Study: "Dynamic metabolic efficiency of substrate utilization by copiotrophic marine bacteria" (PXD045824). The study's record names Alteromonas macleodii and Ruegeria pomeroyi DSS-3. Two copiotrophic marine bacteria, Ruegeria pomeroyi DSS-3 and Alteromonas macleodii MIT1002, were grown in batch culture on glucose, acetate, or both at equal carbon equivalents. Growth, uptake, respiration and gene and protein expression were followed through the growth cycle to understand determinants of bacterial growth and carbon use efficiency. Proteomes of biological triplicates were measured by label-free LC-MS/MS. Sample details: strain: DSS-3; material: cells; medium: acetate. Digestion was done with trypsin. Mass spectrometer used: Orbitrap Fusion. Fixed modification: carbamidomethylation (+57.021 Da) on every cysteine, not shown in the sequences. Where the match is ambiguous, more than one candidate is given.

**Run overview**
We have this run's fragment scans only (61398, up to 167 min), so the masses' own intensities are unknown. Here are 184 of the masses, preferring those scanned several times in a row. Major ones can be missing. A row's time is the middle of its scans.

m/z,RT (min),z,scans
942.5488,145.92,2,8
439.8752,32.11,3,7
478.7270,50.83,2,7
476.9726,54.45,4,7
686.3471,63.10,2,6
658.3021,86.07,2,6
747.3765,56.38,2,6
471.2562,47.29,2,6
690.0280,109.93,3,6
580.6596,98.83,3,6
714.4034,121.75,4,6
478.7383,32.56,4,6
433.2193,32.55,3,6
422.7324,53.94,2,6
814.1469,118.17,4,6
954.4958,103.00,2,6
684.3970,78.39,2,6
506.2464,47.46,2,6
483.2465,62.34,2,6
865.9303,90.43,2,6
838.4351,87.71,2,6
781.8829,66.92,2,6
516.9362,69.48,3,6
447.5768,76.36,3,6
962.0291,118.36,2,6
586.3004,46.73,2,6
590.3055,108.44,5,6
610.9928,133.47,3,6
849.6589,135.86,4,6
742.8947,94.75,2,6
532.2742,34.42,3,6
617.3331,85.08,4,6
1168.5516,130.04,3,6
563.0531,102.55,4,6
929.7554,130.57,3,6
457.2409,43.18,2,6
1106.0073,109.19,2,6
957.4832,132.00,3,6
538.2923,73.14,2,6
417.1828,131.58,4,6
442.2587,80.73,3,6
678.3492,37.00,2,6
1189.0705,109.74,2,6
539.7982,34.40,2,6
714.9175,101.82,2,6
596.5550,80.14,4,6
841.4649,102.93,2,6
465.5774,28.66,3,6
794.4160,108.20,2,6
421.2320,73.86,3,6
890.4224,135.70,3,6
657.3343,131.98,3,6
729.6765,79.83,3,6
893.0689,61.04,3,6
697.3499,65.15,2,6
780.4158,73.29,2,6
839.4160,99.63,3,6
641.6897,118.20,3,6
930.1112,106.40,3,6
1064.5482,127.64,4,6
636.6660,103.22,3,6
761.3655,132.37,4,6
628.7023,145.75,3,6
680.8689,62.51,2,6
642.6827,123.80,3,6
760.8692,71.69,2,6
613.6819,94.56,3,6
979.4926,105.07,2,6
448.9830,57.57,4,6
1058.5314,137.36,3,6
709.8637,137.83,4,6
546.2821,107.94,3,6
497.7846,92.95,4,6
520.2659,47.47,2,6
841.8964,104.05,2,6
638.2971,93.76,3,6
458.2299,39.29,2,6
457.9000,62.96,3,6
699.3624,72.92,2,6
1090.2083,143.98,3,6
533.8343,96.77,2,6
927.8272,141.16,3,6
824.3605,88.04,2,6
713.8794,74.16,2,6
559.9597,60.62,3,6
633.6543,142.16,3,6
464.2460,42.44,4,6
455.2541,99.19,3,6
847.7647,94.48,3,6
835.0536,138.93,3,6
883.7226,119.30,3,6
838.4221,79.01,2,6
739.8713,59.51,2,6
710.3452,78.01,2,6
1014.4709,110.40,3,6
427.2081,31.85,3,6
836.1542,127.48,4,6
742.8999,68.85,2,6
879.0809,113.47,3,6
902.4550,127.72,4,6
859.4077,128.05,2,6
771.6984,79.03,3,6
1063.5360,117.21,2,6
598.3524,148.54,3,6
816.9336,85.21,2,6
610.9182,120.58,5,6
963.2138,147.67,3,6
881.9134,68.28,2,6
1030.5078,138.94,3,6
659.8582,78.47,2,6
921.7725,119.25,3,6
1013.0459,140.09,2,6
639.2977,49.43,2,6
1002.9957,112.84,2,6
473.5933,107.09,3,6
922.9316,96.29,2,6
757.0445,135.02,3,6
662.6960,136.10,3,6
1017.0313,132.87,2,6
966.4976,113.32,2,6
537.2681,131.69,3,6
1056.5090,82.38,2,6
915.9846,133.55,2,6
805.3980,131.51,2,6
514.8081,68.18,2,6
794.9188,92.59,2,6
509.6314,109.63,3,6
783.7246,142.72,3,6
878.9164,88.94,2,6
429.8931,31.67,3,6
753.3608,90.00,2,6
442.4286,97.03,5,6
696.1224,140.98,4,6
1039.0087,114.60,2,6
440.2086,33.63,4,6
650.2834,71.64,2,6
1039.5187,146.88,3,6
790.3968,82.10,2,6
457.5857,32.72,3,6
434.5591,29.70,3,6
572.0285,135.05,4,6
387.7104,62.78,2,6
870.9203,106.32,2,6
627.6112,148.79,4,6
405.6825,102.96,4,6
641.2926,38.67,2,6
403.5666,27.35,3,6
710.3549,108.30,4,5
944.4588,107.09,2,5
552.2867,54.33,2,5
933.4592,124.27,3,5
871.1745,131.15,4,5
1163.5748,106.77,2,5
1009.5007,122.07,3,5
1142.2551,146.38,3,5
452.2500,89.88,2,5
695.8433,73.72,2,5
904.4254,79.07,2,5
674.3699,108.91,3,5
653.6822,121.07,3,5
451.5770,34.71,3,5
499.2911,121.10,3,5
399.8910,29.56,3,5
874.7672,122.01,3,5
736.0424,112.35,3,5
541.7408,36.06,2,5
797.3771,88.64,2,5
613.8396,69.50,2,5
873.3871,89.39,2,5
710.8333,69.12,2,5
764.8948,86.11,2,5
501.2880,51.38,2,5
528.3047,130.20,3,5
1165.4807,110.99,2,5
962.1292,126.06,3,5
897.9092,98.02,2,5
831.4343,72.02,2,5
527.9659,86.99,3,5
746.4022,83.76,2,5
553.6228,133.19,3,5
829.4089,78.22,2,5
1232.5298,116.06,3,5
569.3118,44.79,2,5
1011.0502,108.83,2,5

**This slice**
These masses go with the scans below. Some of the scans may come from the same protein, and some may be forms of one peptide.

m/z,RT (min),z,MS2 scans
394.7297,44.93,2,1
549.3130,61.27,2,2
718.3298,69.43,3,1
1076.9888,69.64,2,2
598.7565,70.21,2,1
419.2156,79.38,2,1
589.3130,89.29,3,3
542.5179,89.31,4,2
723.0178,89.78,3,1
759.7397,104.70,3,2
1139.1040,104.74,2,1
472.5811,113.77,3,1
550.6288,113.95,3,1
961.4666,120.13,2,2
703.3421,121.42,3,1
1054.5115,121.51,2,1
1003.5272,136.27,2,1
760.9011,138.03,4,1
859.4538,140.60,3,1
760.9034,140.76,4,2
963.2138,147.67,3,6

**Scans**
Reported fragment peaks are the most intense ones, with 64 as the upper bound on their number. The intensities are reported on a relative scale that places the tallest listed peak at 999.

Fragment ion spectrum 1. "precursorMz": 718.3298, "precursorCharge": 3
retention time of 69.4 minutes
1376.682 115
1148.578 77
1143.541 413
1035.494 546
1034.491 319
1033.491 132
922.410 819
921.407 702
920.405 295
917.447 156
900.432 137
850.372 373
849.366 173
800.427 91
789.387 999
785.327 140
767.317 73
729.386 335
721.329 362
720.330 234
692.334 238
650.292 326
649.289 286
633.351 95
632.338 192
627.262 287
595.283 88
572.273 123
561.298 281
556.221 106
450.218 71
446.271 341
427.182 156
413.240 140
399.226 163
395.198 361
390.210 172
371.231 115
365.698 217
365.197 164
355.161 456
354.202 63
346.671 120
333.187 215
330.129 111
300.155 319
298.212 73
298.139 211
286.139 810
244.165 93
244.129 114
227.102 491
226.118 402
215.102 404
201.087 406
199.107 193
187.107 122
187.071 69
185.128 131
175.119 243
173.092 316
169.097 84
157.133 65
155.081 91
Top hit: ASPEAEEAPQPEQPPFDASR
Probability correct: 0.90
Not ruled out: none found
Peaks accounted for:
y1	175.119
y3	333.187
y5	595.283
y6	692.334
y6 2+	346.671
y7	789.387
y7 2+	395.198
y8	917.447
y10	1143.541
y10 2+	572.273
b8	785.327
y8-H2O 2+	450.218
b8-H2O	767.317
int. PEA	298.139
int. QPE	355.161
int. PEAE	427.182
int. PEAEE	556.221
int. PEAEEA	627.262
Likely also present: AEEYGSHPTTFEAPADGTIR, 3+, precursor 717.00. Ions: b2 201.087, b3 330.129, y4 446.271, y5 561.298, y6 632.338, y7 729.386, y8 800.427

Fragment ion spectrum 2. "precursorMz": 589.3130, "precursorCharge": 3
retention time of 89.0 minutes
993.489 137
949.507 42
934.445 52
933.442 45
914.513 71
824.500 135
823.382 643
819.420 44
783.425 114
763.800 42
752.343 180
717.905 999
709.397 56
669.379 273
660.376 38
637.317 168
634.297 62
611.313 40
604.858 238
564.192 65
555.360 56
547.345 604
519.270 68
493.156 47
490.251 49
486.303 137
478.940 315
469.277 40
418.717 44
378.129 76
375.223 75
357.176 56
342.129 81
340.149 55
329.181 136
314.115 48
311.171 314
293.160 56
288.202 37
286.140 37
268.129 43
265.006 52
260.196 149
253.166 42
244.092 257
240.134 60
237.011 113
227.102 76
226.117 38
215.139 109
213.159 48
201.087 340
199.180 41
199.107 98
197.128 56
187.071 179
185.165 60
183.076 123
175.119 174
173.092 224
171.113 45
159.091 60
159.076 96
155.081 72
Top hit: EAMPEDLRPQIPLTR
Probability correct: 0.99
Not ruled out: none found
Peaks accounted for:
y1	175.119
y4	486.303
y7	824.500
y9 2+	547.345
y10 2+	604.858
y11 2+	669.379
y12 2+	717.905
y12 3+	478.940
y13 2+	783.425
b2	201.087
y4-NH3	469.277
y11-H2O 2+	660.376
y12-NH3 2+	709.397
b2-H2O	183.076
b3-H2O	314.115
a2	173.092
int. LT-H2O	197.128
int. PE-CO	199.107
int. LT	215.139
int. PQ	226.117
int. PE	227.102
int. PED	342.129
int. PEDLR	611.313
Likely also present: ADGIADFDDLK, 2+, precursor 590.28. Ions: b2 187.071, b3 244.092, y2 260.196, b4 357.176, y3 375.223, y4 490.251, y5 637.317, y6 752.343, y7 823.382, y9 993.489

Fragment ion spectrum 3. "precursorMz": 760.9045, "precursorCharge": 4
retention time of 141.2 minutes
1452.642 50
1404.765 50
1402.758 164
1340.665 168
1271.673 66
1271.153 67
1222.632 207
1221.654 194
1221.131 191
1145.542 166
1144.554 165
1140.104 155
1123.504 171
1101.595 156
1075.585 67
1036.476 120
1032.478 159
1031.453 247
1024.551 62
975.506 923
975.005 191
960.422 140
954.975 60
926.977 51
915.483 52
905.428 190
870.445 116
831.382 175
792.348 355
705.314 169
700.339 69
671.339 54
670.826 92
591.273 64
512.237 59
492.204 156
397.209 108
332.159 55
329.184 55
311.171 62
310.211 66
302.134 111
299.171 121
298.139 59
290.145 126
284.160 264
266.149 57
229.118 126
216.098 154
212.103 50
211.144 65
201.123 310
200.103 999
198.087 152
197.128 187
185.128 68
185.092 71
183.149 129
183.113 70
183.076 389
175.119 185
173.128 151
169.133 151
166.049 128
Top hit: AQVTTVYETLERPLVPVLAEMEMHGVK
Probability correct: 0.90
Not ruled out: none found
Peaks accounted for:
y6	700.339
y7	831.382
y8	960.422
y9	1031.453
y10	1144.554
y12	1340.665
y12 2+	670.826
y18 2+	1024.551
y21 2+	1221.131
b2	200.103
b3	299.171
b2-NH3	183.076
int. PLV	310.211

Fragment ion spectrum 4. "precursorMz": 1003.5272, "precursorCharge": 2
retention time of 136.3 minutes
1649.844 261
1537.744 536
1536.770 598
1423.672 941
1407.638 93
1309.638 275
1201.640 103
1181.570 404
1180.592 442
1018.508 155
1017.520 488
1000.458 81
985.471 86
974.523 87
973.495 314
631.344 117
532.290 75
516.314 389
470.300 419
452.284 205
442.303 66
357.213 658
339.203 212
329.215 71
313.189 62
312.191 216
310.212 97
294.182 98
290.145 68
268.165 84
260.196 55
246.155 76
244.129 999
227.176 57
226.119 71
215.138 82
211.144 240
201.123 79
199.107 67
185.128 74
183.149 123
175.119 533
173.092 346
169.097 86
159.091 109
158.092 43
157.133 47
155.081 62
Top hit: TAALLINEYGSLEDLLDR
Probability correct: 0.99
Not ruled out: none found
Peaks accounted for:
y1	175.119
y2	290.145
y4	516.314
y5	631.344
y9	1017.520
y10	1180.592
y11	1309.638
y12	1423.672
y13	1536.770
y14	1649.844
b2	173.092
b3	244.129
b4	357.213
b5	470.300
y1-NH3	158.092
b2-H2O	155.081
b3-H2O	226.119
b4-H2O	339.203
b5-H2O	452.284
a5	442.303
int. AL-CO	157.133
int. AL	185.128
int. SL	201.123
int. LL	227.176

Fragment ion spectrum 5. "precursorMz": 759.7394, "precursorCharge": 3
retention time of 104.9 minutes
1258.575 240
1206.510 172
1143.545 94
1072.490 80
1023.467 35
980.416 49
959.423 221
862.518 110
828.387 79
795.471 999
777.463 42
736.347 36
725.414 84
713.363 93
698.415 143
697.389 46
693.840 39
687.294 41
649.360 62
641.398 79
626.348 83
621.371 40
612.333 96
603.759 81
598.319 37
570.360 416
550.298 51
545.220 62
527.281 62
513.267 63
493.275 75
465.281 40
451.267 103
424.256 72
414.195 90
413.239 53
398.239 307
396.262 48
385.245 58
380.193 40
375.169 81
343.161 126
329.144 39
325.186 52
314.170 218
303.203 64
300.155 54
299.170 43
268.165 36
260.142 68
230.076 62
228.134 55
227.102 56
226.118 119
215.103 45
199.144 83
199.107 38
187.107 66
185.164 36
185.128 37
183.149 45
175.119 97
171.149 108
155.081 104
Top hit: VVDVQALAGDSVDNVPGAPGIGVK
Probability correct: 0.90
Not ruled out: none found
Peaks accounted for:
y3	303.203
y6	570.360
y7	641.398
y8	698.415
y9	795.471
y9 2+	398.239
b2	199.144
b3	314.170
b4	413.239
b6	612.333
b7	725.414
a2	171.149
a4	385.245
int. PG	155.081
int. AL	185.128
int. SV	187.107
int. VD	215.103
int. PGA	226.118
int. VQ	228.134
int. DN	230.076
int. PGI	268.165
int. VQA	299.170
int. VPGA	325.186
int. VDN	329.144
int. DVQ	343.161
int. PGAPG	380.193
int. DVQA	414.195
int. PGIGV	424.256
int. PGAPGI	493.275
Likely also present: MKDAIMDFDYLR, 2+, precursor 759.36. Ions: y1 175.119, b2 260.142, b3 375.169, y3 451.267, y5 713.363, y6 828.387, y7 959.423, y9 1143.545, y10 1258.575

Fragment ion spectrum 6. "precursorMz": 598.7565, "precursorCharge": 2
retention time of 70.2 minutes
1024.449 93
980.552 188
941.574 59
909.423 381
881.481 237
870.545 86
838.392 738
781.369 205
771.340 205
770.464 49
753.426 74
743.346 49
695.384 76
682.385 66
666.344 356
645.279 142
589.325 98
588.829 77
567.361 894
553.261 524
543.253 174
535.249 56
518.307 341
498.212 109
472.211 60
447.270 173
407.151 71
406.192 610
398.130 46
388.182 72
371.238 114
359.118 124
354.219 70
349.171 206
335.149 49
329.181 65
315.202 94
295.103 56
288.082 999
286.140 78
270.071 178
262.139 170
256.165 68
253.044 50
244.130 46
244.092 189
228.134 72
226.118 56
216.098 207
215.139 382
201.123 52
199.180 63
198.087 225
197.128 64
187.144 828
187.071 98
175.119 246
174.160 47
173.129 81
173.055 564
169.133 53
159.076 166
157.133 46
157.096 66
Top hit: DGDAGDLFGSDK
Probability correct: 0.99
Not ruled out: none found
Peaks accounted for:
y2	262.139
y3	349.171
y4	406.192
y5	553.261
y6	666.344
y7	781.369
y8	838.392
y9	909.423
y10	1024.449
b2	173.055
b3	288.082
b4	359.118
y2-H2O	244.130
y4-H2O	388.182
y5-H2O	535.249
b3-H2O	270.071
b5-H2O	398.130
int. DA-CO	159.076
int. DA	187.071
int. GDA	244.092
int. GDL	286.140
Likely also present: RADEAPMITLATAHPAK, 3+, precursor 598.32. Ions: y3 315.202, b4 472.211, b5 543.253, y7 695.384, b7 771.340

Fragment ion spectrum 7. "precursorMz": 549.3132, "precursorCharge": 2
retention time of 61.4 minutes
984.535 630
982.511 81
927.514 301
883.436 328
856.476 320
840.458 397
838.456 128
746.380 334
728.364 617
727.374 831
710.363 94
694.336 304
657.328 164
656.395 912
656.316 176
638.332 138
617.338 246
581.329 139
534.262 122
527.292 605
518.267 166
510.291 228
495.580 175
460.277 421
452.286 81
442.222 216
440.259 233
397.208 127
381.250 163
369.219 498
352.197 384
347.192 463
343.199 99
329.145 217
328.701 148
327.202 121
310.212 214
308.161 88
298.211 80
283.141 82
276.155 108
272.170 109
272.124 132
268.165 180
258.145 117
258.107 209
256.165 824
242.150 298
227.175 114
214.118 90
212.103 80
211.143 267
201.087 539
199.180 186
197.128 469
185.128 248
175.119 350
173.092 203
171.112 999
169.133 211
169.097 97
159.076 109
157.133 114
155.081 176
Top hit: LGAEAPVIAEK
Probability correct: 0.99
Not ruled out: none found
Peaks accounted for:
y2	276.155
y3	347.192
y4	460.277
y6	656.395
y6 2+	328.701
y8	856.476
y9	927.514
y10	984.535
b2	171.112
b3	242.150
y2-H2O	258.145
int. GAE	258.107
int. APV	268.165
int. AEA	272.124
int. PVI	310.212
int. GAEA	329.145
int. APVI	381.250
int. EAPV	397.208
int. PVIAE	510.291

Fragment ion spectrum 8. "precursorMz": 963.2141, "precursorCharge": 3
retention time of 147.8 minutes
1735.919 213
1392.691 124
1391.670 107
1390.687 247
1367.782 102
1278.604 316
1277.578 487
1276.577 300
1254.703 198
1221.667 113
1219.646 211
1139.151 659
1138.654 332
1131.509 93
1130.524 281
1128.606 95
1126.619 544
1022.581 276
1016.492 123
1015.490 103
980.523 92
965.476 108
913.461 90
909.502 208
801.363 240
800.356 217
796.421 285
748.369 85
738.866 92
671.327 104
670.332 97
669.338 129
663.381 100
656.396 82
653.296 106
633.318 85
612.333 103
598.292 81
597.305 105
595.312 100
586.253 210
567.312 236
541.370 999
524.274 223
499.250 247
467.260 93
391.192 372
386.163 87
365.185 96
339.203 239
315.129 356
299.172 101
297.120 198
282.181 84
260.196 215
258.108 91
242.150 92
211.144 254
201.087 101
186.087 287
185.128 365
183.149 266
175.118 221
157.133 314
Top hit: LAEGQLPLQQTLDLLKPMLEDPAILK
Probability correct: 0.90
Not ruled out: none found
Peaks accounted for:
y2	260.196
y5	541.370
y6	656.396
y10	1126.619
y11	1254.703
y12	1367.782
y20 2+	1138.654
b2	185.128
b5	499.250
b6	612.333
b6-NH3	595.312
a2	157.133
int. AEG	258.108
int. PAI	282.181
int. EGQ-H2O	297.120
int. GQL	299.172
int. EGQ	315.129
int. QLP	339.203
int. AEGQ	386.163
int. PLQQ	467.260
int. PMLED	586.253
y20 2+ isotope	1139.151

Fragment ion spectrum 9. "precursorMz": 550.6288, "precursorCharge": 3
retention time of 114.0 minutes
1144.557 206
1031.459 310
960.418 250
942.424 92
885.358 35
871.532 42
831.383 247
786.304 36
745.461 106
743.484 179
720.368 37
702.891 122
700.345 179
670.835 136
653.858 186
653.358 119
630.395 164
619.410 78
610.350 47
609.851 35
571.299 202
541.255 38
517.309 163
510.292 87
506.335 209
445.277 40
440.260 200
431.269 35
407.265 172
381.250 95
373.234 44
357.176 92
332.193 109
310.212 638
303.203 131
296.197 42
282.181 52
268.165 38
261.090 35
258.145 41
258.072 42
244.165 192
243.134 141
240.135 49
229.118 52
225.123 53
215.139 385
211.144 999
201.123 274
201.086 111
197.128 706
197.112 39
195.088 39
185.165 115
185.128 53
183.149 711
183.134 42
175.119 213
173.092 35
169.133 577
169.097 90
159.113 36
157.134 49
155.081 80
Relative to scan 3, the neutral mass is about 1390.72 Da lighter. Shared peaks include scan 3's y6, y7, y8, y9, y10 and y12 2+.
Top hit: PLVPVLAEMEMHGVK
Probability correct: 0.99
Not ruled out: none found
Peaks accounted for:
y3	303.203
y4	440.260
y5	571.299
y6	700.345
y7	831.383
y8	960.418
y9	1031.459
y10	1144.557
y12 2+	670.835
y13 2+	720.368
b2	211.144
b3	310.212
b4	407.265
b5	506.335
b6	619.410
y8-H2O	942.424
a2	183.149
int. LA-CO	157.134
int. VP-CO	169.133
int. AE-CO	173.092
int. LA	185.128
int. HG	195.088
int. VP	197.128
int. AE	201.086
int. EM	261.090
int. VPV	296.197
int. PVLA	381.250
int. PVLAE	510.292

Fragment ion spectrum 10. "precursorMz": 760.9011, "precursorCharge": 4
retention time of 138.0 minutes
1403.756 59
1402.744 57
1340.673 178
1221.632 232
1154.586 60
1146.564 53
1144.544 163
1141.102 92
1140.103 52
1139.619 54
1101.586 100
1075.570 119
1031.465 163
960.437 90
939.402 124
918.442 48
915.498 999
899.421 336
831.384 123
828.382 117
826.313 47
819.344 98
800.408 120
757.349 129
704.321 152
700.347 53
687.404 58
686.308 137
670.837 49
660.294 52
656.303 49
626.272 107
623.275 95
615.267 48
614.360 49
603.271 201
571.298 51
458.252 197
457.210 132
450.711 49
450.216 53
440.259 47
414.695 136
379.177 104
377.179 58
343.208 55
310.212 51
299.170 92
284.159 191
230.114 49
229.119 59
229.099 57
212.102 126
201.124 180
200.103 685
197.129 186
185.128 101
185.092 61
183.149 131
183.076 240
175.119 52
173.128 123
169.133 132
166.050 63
Same precursor as scan 3, but 3 min earlier. Shared peaks include that scan's b3, y6, y7, y8, y9, y10, y12 and y12 2+.
Top hit: AQVTTVYETLERPLVPVLAEMEMHGVK
Probability correct: 0.90
Not ruled out: none found
Peaks accounted for:
y4	440.259
y5	571.298
y6	700.347
y7	831.384
y8	960.437
y9	1031.465
y10	1144.544
y12	1340.673
y12 2+	670.837
y20 2+	1139.619
b2	200.103
b3	299.170
b2-NH3	183.076
int. PLV	310.212

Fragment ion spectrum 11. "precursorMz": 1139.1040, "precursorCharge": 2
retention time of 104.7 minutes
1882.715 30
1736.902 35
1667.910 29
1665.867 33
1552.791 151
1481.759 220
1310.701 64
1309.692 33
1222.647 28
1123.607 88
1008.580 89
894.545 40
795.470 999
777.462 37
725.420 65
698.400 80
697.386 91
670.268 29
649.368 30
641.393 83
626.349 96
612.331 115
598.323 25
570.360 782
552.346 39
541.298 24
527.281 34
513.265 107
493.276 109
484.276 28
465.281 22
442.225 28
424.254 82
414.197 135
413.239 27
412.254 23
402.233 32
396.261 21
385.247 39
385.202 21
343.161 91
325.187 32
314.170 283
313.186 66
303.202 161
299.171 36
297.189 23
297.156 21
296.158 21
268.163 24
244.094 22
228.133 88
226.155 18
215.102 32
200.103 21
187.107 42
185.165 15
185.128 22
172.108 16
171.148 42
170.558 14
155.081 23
The same neutral mass as scan 5, in a different charge state and at about the same time. The peaks in common include that scan's b3, b4, b6, b7, y3, y6, y7 and y9.
Top hit: VVDVQALAGDSVDNVPGAPGIGVK
Probability correct: 0.99
Not ruled out: none found
Peaks accounted for:
y3	303.202
y6	570.360
y7	641.393
y9	795.470
y10	894.545
y11	1008.580
y12	1123.607
y14	1309.692
y16	1481.759
y17	1552.791
y18	1665.867
y19	1736.902
b3	314.170
b4	413.239
b5	541.298
b6	612.331
b7	725.420
b3-H2O	296.158
a2	171.148
int. PG	155.081
int. QA-CO	172.108
int. AL	185.128
int. SV	187.107
int. QA	200.103
int. VD	215.102
int. VQ	228.133
int. AGD	244.094
int. PGI	268.163
int. VQA	299.171
int. QAL	313.186
int. VPGA	325.187
int. DVQ	343.161
int. VQAL	412.254
int. DVQA	414.197
int. PGIGV	424.254
int. VDVQ	442.225
int. PGAPGI	493.276

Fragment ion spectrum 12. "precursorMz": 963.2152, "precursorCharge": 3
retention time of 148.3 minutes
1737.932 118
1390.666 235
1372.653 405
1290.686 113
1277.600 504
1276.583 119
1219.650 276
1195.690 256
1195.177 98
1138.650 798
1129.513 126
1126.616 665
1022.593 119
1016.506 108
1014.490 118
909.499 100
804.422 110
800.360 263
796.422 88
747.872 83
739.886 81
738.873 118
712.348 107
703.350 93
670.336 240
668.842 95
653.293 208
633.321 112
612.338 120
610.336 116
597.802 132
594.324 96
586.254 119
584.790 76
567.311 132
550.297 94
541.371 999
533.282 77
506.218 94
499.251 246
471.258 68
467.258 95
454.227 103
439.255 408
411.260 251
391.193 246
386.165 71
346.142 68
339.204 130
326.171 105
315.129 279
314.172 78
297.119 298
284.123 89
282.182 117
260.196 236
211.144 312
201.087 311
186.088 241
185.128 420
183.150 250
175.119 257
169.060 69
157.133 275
Same precursor as scan 8. Recurring here: that scan's b2, b5, b6, y2, y5, y10 and y20 2+.
Top hit: LAEGQLPLQQTLDLLKPMLEDPAILK
Probability correct: 0.90
Not ruled out: none found
Peaks accounted for:
y2	260.196
y5	541.371
y10	1126.616
y20 2+	1138.650
b2	185.128
b3	314.172
b5	499.251
b6	612.338
b6-H2O	594.324
a2	157.133
a5	471.258
int. PAI	282.182
int. DPA	284.123
int. EGQ-H2O	297.119
int. EGQ	315.129
int. QLP	339.204
int. AEGQ	386.165
int. PLQQ	467.258
int. PMLED	586.254

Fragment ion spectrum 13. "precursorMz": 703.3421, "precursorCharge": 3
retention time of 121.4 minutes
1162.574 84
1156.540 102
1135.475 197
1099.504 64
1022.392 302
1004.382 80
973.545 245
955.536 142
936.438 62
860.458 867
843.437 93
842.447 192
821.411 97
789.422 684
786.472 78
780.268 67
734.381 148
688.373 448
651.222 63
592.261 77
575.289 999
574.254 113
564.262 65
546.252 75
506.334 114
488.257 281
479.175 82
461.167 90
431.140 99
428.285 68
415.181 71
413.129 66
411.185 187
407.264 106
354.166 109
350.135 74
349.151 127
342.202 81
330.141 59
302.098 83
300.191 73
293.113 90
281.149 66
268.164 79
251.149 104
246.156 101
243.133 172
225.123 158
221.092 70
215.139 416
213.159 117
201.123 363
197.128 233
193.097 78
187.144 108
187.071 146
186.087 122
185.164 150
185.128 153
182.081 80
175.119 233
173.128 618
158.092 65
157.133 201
Top hit: ELEGYEADDIIATLSNQAR
Probability correct: 0.99
Not ruled out: none found
Peaks accounted for:
y1	175.119
y2	246.156
y4	488.257
y5	575.289
y6	688.373
y7	789.422
y8	860.458
y9	973.545
b2	243.133
b5	592.261
b9	1022.392
b10	1135.475
y1-NH3	158.092
y8-H2O	842.447
y8-NH3	843.437
y9-H2O	955.536
b2-H2O	225.123
b3-H2O	354.166
b4-H2O	411.185
b5-H2O	574.254
b9-H2O	1004.382
a2	215.139
a5	564.262
int. IA-CO	157.133
int. LS-CO	173.128
int. IA	185.128
int. EG	187.071
int. GY-CO	193.097
int. LS	201.123
int. GY	221.092
int. YE	293.113
int. ADD	302.098
int. SNQ	330.141
int. DII	342.202
int. EGY	350.135
int. ADDI	415.181
int. EADD	431.140
int. EGYE	479.175

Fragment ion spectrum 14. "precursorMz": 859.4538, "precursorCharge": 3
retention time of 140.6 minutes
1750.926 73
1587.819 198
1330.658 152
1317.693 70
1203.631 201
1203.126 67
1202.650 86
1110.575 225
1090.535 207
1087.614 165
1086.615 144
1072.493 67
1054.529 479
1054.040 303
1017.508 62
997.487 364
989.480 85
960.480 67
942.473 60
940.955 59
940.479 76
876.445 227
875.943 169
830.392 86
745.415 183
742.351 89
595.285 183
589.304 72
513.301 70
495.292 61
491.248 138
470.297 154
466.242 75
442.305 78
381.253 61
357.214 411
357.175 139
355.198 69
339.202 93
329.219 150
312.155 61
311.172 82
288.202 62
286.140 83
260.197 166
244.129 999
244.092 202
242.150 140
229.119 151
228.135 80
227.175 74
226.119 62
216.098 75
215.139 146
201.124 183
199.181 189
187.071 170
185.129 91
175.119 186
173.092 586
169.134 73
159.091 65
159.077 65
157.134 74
Against scan 4, the neutral mass is about 570.30 Da heavier. The peaks in common include scan 4's b2, b3, b4 and b5. Moved by the same mass: scan 4's y1 to 745.415 (y6 here), y4 to 1086.615 (y9 here), y9 to 1587.819 (y14 here).
Top hit: TAALLINEYGSLEDLLDRAEEIK
Probability correct: 0.99
Not ruled out: none found
Peaks accounted for:
y2	260.197
y6	745.415
y9	1086.615
y14	1587.819
y15 2+	875.943
y16 2+	940.479
y17 2+	997.487
y18 2+	1054.040
y19 2+	1110.575
b2	173.092
b3	244.129
b4	357.214
b5	470.297
b3-H2O	226.119
b4-H2O	339.202
a4	329.219
a5	442.305
int. AL-CO	157.134
int. AL	185.129
int. LL-CO	199.181
int. SL	201.124
int. NE-CO	216.098
int. LL	227.175
int. IN	228.135
int. DL	229.119
int. NE	244.092
int. INE	357.175
y15 2+ isotope	876.445
y9 isotope	1087.614

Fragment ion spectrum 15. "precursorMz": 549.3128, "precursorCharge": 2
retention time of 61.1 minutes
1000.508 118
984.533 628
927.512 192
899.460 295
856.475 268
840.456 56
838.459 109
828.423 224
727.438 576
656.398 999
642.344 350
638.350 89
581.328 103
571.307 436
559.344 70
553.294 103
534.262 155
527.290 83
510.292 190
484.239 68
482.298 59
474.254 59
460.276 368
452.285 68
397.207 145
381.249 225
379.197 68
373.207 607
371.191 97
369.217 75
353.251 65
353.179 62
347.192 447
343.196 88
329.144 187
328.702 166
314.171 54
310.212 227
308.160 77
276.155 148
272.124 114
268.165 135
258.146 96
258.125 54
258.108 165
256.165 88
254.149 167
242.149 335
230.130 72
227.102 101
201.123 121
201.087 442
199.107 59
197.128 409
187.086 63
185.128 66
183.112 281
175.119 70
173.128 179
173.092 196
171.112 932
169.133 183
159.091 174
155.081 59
Same precursor as scan 7 and at about the same time. Recurring here: that scan's y2, y3, y4, y6, y6 2+, y8, y9 and y10.
Top hit: LGAEAPVIAEK
Probability correct: 0.99
Not ruled out: none found
Peaks accounted for:
y2	276.155
y3	347.192
y4	460.276
y5	559.344
y6	656.398
y6 2+	328.702
y7	727.438
y8	856.475
y9	927.512
y10	984.533
b2	171.112
b3	242.149
b4	371.191
b7	638.350
y2-H2O	258.146
y8-H2O	838.459
b4-H2O	353.179
a4	343.196
int. PV-CO	169.133
int. AE-CO	173.092
int. IA	185.128
int. PV	197.128
int. AE	201.087
int. GAE	258.108
int. APV	268.165
int. AEA	272.124
int. PVI	310.212
int. IAE	314.171
int. GAEA	329.144
int. APVI	381.249
int. EAPV	397.207
int. PVIAE	510.292
Likely also present: VTAWAPTPEK, 2+, precursor 550.29. Ions: b2 201.123, y3 373.207, y4 474.254, y5 571.307, y6 642.344, y7 828.423, y8 899.460, y9 1000.508

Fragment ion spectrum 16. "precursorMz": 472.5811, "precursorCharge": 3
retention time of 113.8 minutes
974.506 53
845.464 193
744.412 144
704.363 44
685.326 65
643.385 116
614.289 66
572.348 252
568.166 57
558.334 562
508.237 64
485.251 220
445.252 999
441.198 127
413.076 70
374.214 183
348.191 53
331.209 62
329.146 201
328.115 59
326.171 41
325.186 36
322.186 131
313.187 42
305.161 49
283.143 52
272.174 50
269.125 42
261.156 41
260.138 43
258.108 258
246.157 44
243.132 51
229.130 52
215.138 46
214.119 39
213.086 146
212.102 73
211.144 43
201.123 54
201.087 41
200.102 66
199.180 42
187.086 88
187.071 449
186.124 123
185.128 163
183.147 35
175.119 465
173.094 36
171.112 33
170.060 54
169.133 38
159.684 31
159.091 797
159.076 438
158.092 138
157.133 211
Top hit: DAAALETWIAQAR
Probability correct: 0.99
Not ruled out: none found
Peaks accounted for:
y1	175.119
y2	246.157
y3	374.214
y4	445.252
y5	558.334
y6	744.412
y7	845.464
y8	974.506
b2	187.071
b3	258.108
b4	329.146
y1-NH3	158.092
y2-NH3	229.130
a2	159.076
int. AQ	200.102
int. AAA	214.119
int. LE-CO	215.138
int. LE	243.132
int. IAQ	313.187
imm. W	159.091
Likely also present: LAYVPNIAGALVGR, 3+, precursor 471.95. Ions: b2 185.128, y3 331.209, b3 348.191, y6 572.348, y7 643.385

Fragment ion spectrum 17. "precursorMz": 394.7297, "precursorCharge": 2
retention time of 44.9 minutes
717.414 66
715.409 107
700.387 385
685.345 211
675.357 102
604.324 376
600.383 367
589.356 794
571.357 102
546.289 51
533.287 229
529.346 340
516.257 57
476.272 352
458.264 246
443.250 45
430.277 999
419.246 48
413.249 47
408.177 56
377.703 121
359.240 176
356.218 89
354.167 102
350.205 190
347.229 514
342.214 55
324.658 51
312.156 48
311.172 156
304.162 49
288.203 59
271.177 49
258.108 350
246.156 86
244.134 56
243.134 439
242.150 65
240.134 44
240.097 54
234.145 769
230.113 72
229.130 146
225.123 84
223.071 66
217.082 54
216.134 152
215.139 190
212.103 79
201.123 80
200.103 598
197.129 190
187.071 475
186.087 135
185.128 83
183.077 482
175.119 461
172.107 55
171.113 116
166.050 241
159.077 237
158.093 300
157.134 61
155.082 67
Top hit: AQIELSK
Probability correct: 0.99
Not ruled out: none found
Peaks accounted for:
y2	234.145
y3	347.229
y4	476.272
y5	589.356
y6	717.414
b2	200.103
y2-H2O	216.134
y4-H2O	458.264
y6-NH3	700.387
y6-H2O 2+	350.205
b2-NH3	183.077
a2	172.107
int. IEL	356.218
int. IELS	443.250
Likely also present: ADAVALAR, 2+, precursor 393.73. Ions: y1 175.119, b2 187.071, y2 246.156, b3 258.108, y3 359.240, y4 430.277, y5 529.346, y6 600.383, y7 715.409

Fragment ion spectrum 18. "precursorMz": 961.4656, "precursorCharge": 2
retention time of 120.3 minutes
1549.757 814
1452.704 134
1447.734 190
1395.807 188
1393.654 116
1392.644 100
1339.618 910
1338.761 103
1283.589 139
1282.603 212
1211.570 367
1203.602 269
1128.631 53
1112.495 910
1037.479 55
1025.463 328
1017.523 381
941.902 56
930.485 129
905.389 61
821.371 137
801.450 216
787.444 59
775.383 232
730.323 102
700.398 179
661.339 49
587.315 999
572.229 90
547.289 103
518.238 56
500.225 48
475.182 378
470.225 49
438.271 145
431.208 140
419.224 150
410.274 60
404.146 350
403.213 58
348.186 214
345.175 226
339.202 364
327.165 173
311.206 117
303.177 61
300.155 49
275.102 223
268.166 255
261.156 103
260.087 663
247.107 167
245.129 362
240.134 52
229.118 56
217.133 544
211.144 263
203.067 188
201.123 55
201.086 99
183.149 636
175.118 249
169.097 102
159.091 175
Top hit: SDGLPIGAVSGFCNMLQR
Probability correct: 0.99
Not ruled out: none found
Peaks accounted for:
y1	175.118
y2	303.177
y5	661.339
y6	821.371
y8	1025.463
y9	1112.495
y10	1211.570
y11	1282.603
y12	1339.618
y13	1452.704
y14	1549.757
y14 2+	775.383
b2	203.067
b3	260.087
b5	470.225
int. GLP	268.166
int. PIGA	339.202
int. PIGAV	438.271

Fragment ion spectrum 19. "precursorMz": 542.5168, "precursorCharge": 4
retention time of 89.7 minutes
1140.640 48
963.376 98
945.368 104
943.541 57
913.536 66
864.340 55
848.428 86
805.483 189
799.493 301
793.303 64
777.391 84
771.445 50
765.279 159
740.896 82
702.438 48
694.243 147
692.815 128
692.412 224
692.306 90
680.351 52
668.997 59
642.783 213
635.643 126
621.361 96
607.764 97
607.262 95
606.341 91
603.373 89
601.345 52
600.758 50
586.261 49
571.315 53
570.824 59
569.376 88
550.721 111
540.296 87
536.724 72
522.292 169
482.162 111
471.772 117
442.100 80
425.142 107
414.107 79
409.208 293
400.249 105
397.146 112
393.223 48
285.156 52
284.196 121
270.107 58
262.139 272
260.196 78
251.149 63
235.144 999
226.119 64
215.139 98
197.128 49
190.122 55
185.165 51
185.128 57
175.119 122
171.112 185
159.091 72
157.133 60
Top hit: YVDGDHGPDAPTHLAVIFDK
Probability correct: 0.99
Not ruled out: none found
Peaks accounted for:
y2	262.139
y3	409.208
y4	522.292
y5	621.361
y7	805.483
y8 2+	471.772
y10	1140.640
y10 2+	570.824
y11 2+	606.341
y14 2+	740.896
y18 3+	635.643
a2	235.144
int. GPD	270.107
int. LAV	284.196
int. DGDH	425.142
Likely also present: GLNPVTLELK, 2+, precursor 542.32. Ions: b2 171.112, y2 260.196, b3 285.156, y5 603.373, y6 702.438, y7 799.493, y8 913.536

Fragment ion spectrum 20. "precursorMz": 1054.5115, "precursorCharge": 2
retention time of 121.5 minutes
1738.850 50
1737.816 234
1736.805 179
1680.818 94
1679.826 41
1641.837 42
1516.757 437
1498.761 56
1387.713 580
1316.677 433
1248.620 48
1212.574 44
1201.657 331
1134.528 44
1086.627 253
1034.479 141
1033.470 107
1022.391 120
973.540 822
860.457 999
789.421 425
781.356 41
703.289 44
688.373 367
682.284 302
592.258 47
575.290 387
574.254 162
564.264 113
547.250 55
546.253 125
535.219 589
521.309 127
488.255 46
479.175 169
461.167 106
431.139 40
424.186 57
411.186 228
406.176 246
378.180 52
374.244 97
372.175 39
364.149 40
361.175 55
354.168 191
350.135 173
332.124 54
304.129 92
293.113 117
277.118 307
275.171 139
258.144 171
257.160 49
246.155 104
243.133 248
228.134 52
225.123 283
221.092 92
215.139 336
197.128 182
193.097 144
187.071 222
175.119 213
The same neutral mass as scan 13, at another charge and at about the same time. Shared peaks include that scan's y1, y2, y4, y5, y6, y7, y8 and y9.
Top hit: ELEGYEADDIIATLSNQAR
Probability correct: 0.99
Not ruled out: none found
Peaks accounted for:
y1	175.119
y2	246.155
y4	488.255
y5	575.290
y6	688.373
y7	789.421
y8	860.457
y9	973.540
y10	1086.627
y11	1201.657
y12	1316.677
y13	1387.713
y14	1516.757
y15	1679.826
b2	243.133
b3	372.175
b5	592.258
b9	1022.391
y14-H2O	1498.761
b2-H2O	225.123
b3-H2O	354.168
b4-H2O	411.186
b5-H2O	574.254
b6-H2O	703.289
a2	215.139
a5	564.264
int. EG	187.071
int. GY-CO	193.097
int. GY	221.092
int. YE	293.113
int. EGY-H2O	332.124
int. EGY	350.135
int. YEA	364.149
int. EADD	431.139
int. EGYE	479.175

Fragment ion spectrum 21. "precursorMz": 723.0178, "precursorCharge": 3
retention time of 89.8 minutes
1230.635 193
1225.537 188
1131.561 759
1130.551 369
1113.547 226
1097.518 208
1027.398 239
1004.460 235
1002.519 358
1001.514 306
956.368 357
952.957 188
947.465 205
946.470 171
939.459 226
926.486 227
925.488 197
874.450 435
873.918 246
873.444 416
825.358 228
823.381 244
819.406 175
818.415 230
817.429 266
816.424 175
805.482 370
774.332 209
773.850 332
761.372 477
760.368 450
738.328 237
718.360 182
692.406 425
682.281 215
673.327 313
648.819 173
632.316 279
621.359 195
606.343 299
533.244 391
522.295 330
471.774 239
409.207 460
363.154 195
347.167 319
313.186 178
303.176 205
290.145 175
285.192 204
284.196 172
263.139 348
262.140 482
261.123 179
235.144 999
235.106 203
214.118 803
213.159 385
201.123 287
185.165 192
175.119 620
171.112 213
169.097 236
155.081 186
The same neutral mass as scan 19, in a different charge state and at about the same time. The peaks in common include that scan's y2, y3, y4, y5, y7, y8 2+ and y11 2+.
Top hit: YVDGDHGPDAPTHLAVIFDK
Probability correct: 0.99
Not ruled out: none found
Peaks accounted for:
y2	262.140
y3	409.207
y4	522.295
y5	621.359
y6	692.406
y7	805.482
y8 2+	471.774
y11 2+	606.343
y18 2+	952.957
b2	263.139
b9	956.368
b14 2+	738.328
b15 2+	773.850
b16 2+	823.381
a2	235.144
int. LAV	284.196
Likely also present: AAAVEQLQVWGDR, 2+, precursor 721.87. Ions: y1 175.119, b3 214.118, y2 290.145, b4 313.186, y3 347.167, y4 533.244, y5 632.316, y8 1001.514, y9 1130.551

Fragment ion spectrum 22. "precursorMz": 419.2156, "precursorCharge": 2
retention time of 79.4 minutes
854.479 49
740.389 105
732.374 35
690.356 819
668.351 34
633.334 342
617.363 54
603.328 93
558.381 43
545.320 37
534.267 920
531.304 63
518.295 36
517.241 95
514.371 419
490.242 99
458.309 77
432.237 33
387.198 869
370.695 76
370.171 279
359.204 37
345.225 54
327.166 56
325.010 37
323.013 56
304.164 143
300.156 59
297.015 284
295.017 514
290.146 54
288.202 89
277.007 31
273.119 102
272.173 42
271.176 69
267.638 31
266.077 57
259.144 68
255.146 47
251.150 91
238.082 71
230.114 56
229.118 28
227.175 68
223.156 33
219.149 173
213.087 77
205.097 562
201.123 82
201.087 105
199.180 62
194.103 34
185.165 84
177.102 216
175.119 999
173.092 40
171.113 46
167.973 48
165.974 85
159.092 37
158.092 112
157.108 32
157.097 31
Top hit: FGVFPDR
Probability correct: 0.99
Not ruled out: none found
Peaks accounted for:
y1	175.119
y2	290.146
y3	387.198
y4	534.267
y4 2+	267.638
y5	633.334
y6	690.356
b2	205.097
b3	304.164
y1-H2O	157.108
y1-NH3	158.092
y2-NH3	273.119
y3-NH3	370.171
y4-NH3	517.241
a2	177.102
int. GV	157.097
int. PD	213.087

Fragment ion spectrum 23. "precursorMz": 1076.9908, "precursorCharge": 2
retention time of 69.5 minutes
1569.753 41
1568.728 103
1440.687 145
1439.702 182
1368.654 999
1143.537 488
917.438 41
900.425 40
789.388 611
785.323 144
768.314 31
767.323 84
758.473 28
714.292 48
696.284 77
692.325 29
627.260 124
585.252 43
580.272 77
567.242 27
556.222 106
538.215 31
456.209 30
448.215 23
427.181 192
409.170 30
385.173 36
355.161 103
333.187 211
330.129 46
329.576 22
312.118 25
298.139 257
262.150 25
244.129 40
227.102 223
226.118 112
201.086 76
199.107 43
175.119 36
The same neutral mass as scan 1, at another charge and at about the same time. Recurring here: scan 1's b8, y1, y3, y6, y7, y8 and y10.
Top hit: ASPEAEEAPQPEQPPFDASR
Probability correct: 0.99
Not ruled out: none found
Peaks accounted for:
y1	175.119
y2	262.150
y3	333.187
y4	448.215
y6	692.325
y7	789.388
y8	917.438
y10	1143.537
y12	1368.654
y13	1439.702
y14	1568.728
b4	385.173
b5	456.209
b6	585.252
b7	714.292
b8	785.323
y8-NH3	900.425
b6-H2O	567.242
b7-H2O	696.284
b8-H2O	767.323
int. PE-CO	199.107
int. EA	201.086
int. PQ	226.118
int. PE	227.102
int. PEA	298.139
int. EAE-H2O	312.118
int. EAE	330.129
int. QPE	355.161
int. PEAE	427.181
int. PEAEE	556.222
int. PQPEQ	580.272
int. PEAEEA	627.260

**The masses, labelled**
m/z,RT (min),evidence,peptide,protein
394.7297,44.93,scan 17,AQIELSK,polA
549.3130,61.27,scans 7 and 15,LGAEAPVIAEK,polA
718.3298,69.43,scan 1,ASPEAEEAPQPEQPPFDASR,polA
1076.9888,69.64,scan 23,ASPEAEEAPQPEQPPFDASR,polA
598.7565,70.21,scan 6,DGDAGDLFGSDK,polA
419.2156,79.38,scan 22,FGVFPDR,polA
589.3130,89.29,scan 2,EAMPEDLRPQIPLTR,polA
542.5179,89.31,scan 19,YVDGDHGPDAPTHLAVIFDK,polA
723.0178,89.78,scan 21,YVDGDHGPDAPTHLAVIFDK,polA
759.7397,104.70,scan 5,VVDVQALAGDSVDNVPGAPGIGVK,polA
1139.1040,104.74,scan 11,VVDVQALAGDSVDNVPGAPGIGVK,polA
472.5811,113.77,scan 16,DAAALETWIAQAR,polA
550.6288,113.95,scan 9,PLVPVLAEMEMHGVK,polA
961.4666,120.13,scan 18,SDGLPIGAVSGFCNMLQR,polA
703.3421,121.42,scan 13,ELEGYEADDIIATLSNQAR,polA
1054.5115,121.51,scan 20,ELEGYEADDIIATLSNQAR,polA
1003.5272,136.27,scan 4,TAALLINEYGSLEDLLDR,polA
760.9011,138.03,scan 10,AQVTTVYETLERPLVPVLAEMEMHGVK,polA
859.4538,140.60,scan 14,TAALLINEYGSLEDLLDRAEEIK,polA
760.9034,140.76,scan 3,AQVTTVYETLERPLVPVLAEMEMHGVK,polA
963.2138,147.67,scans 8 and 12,LAEGQLPLQQTLDLLKPMLEDPAILK,polA

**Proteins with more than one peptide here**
- Scans 1, 2, 3, 4, 5, 6, 7, 8, 9, 10, 11, 12, 13, 14, 15, 16, 17, 18, 19, 20, 21, 22 and 23: 16 peptides of DNA polymerase I (polA, Q5LLS7). These scans cover residues 33-70, 88-102, 114-132, 175-228, 241-247, 295-325, 331-343, 385-422 and 524-550 of its 933 residues.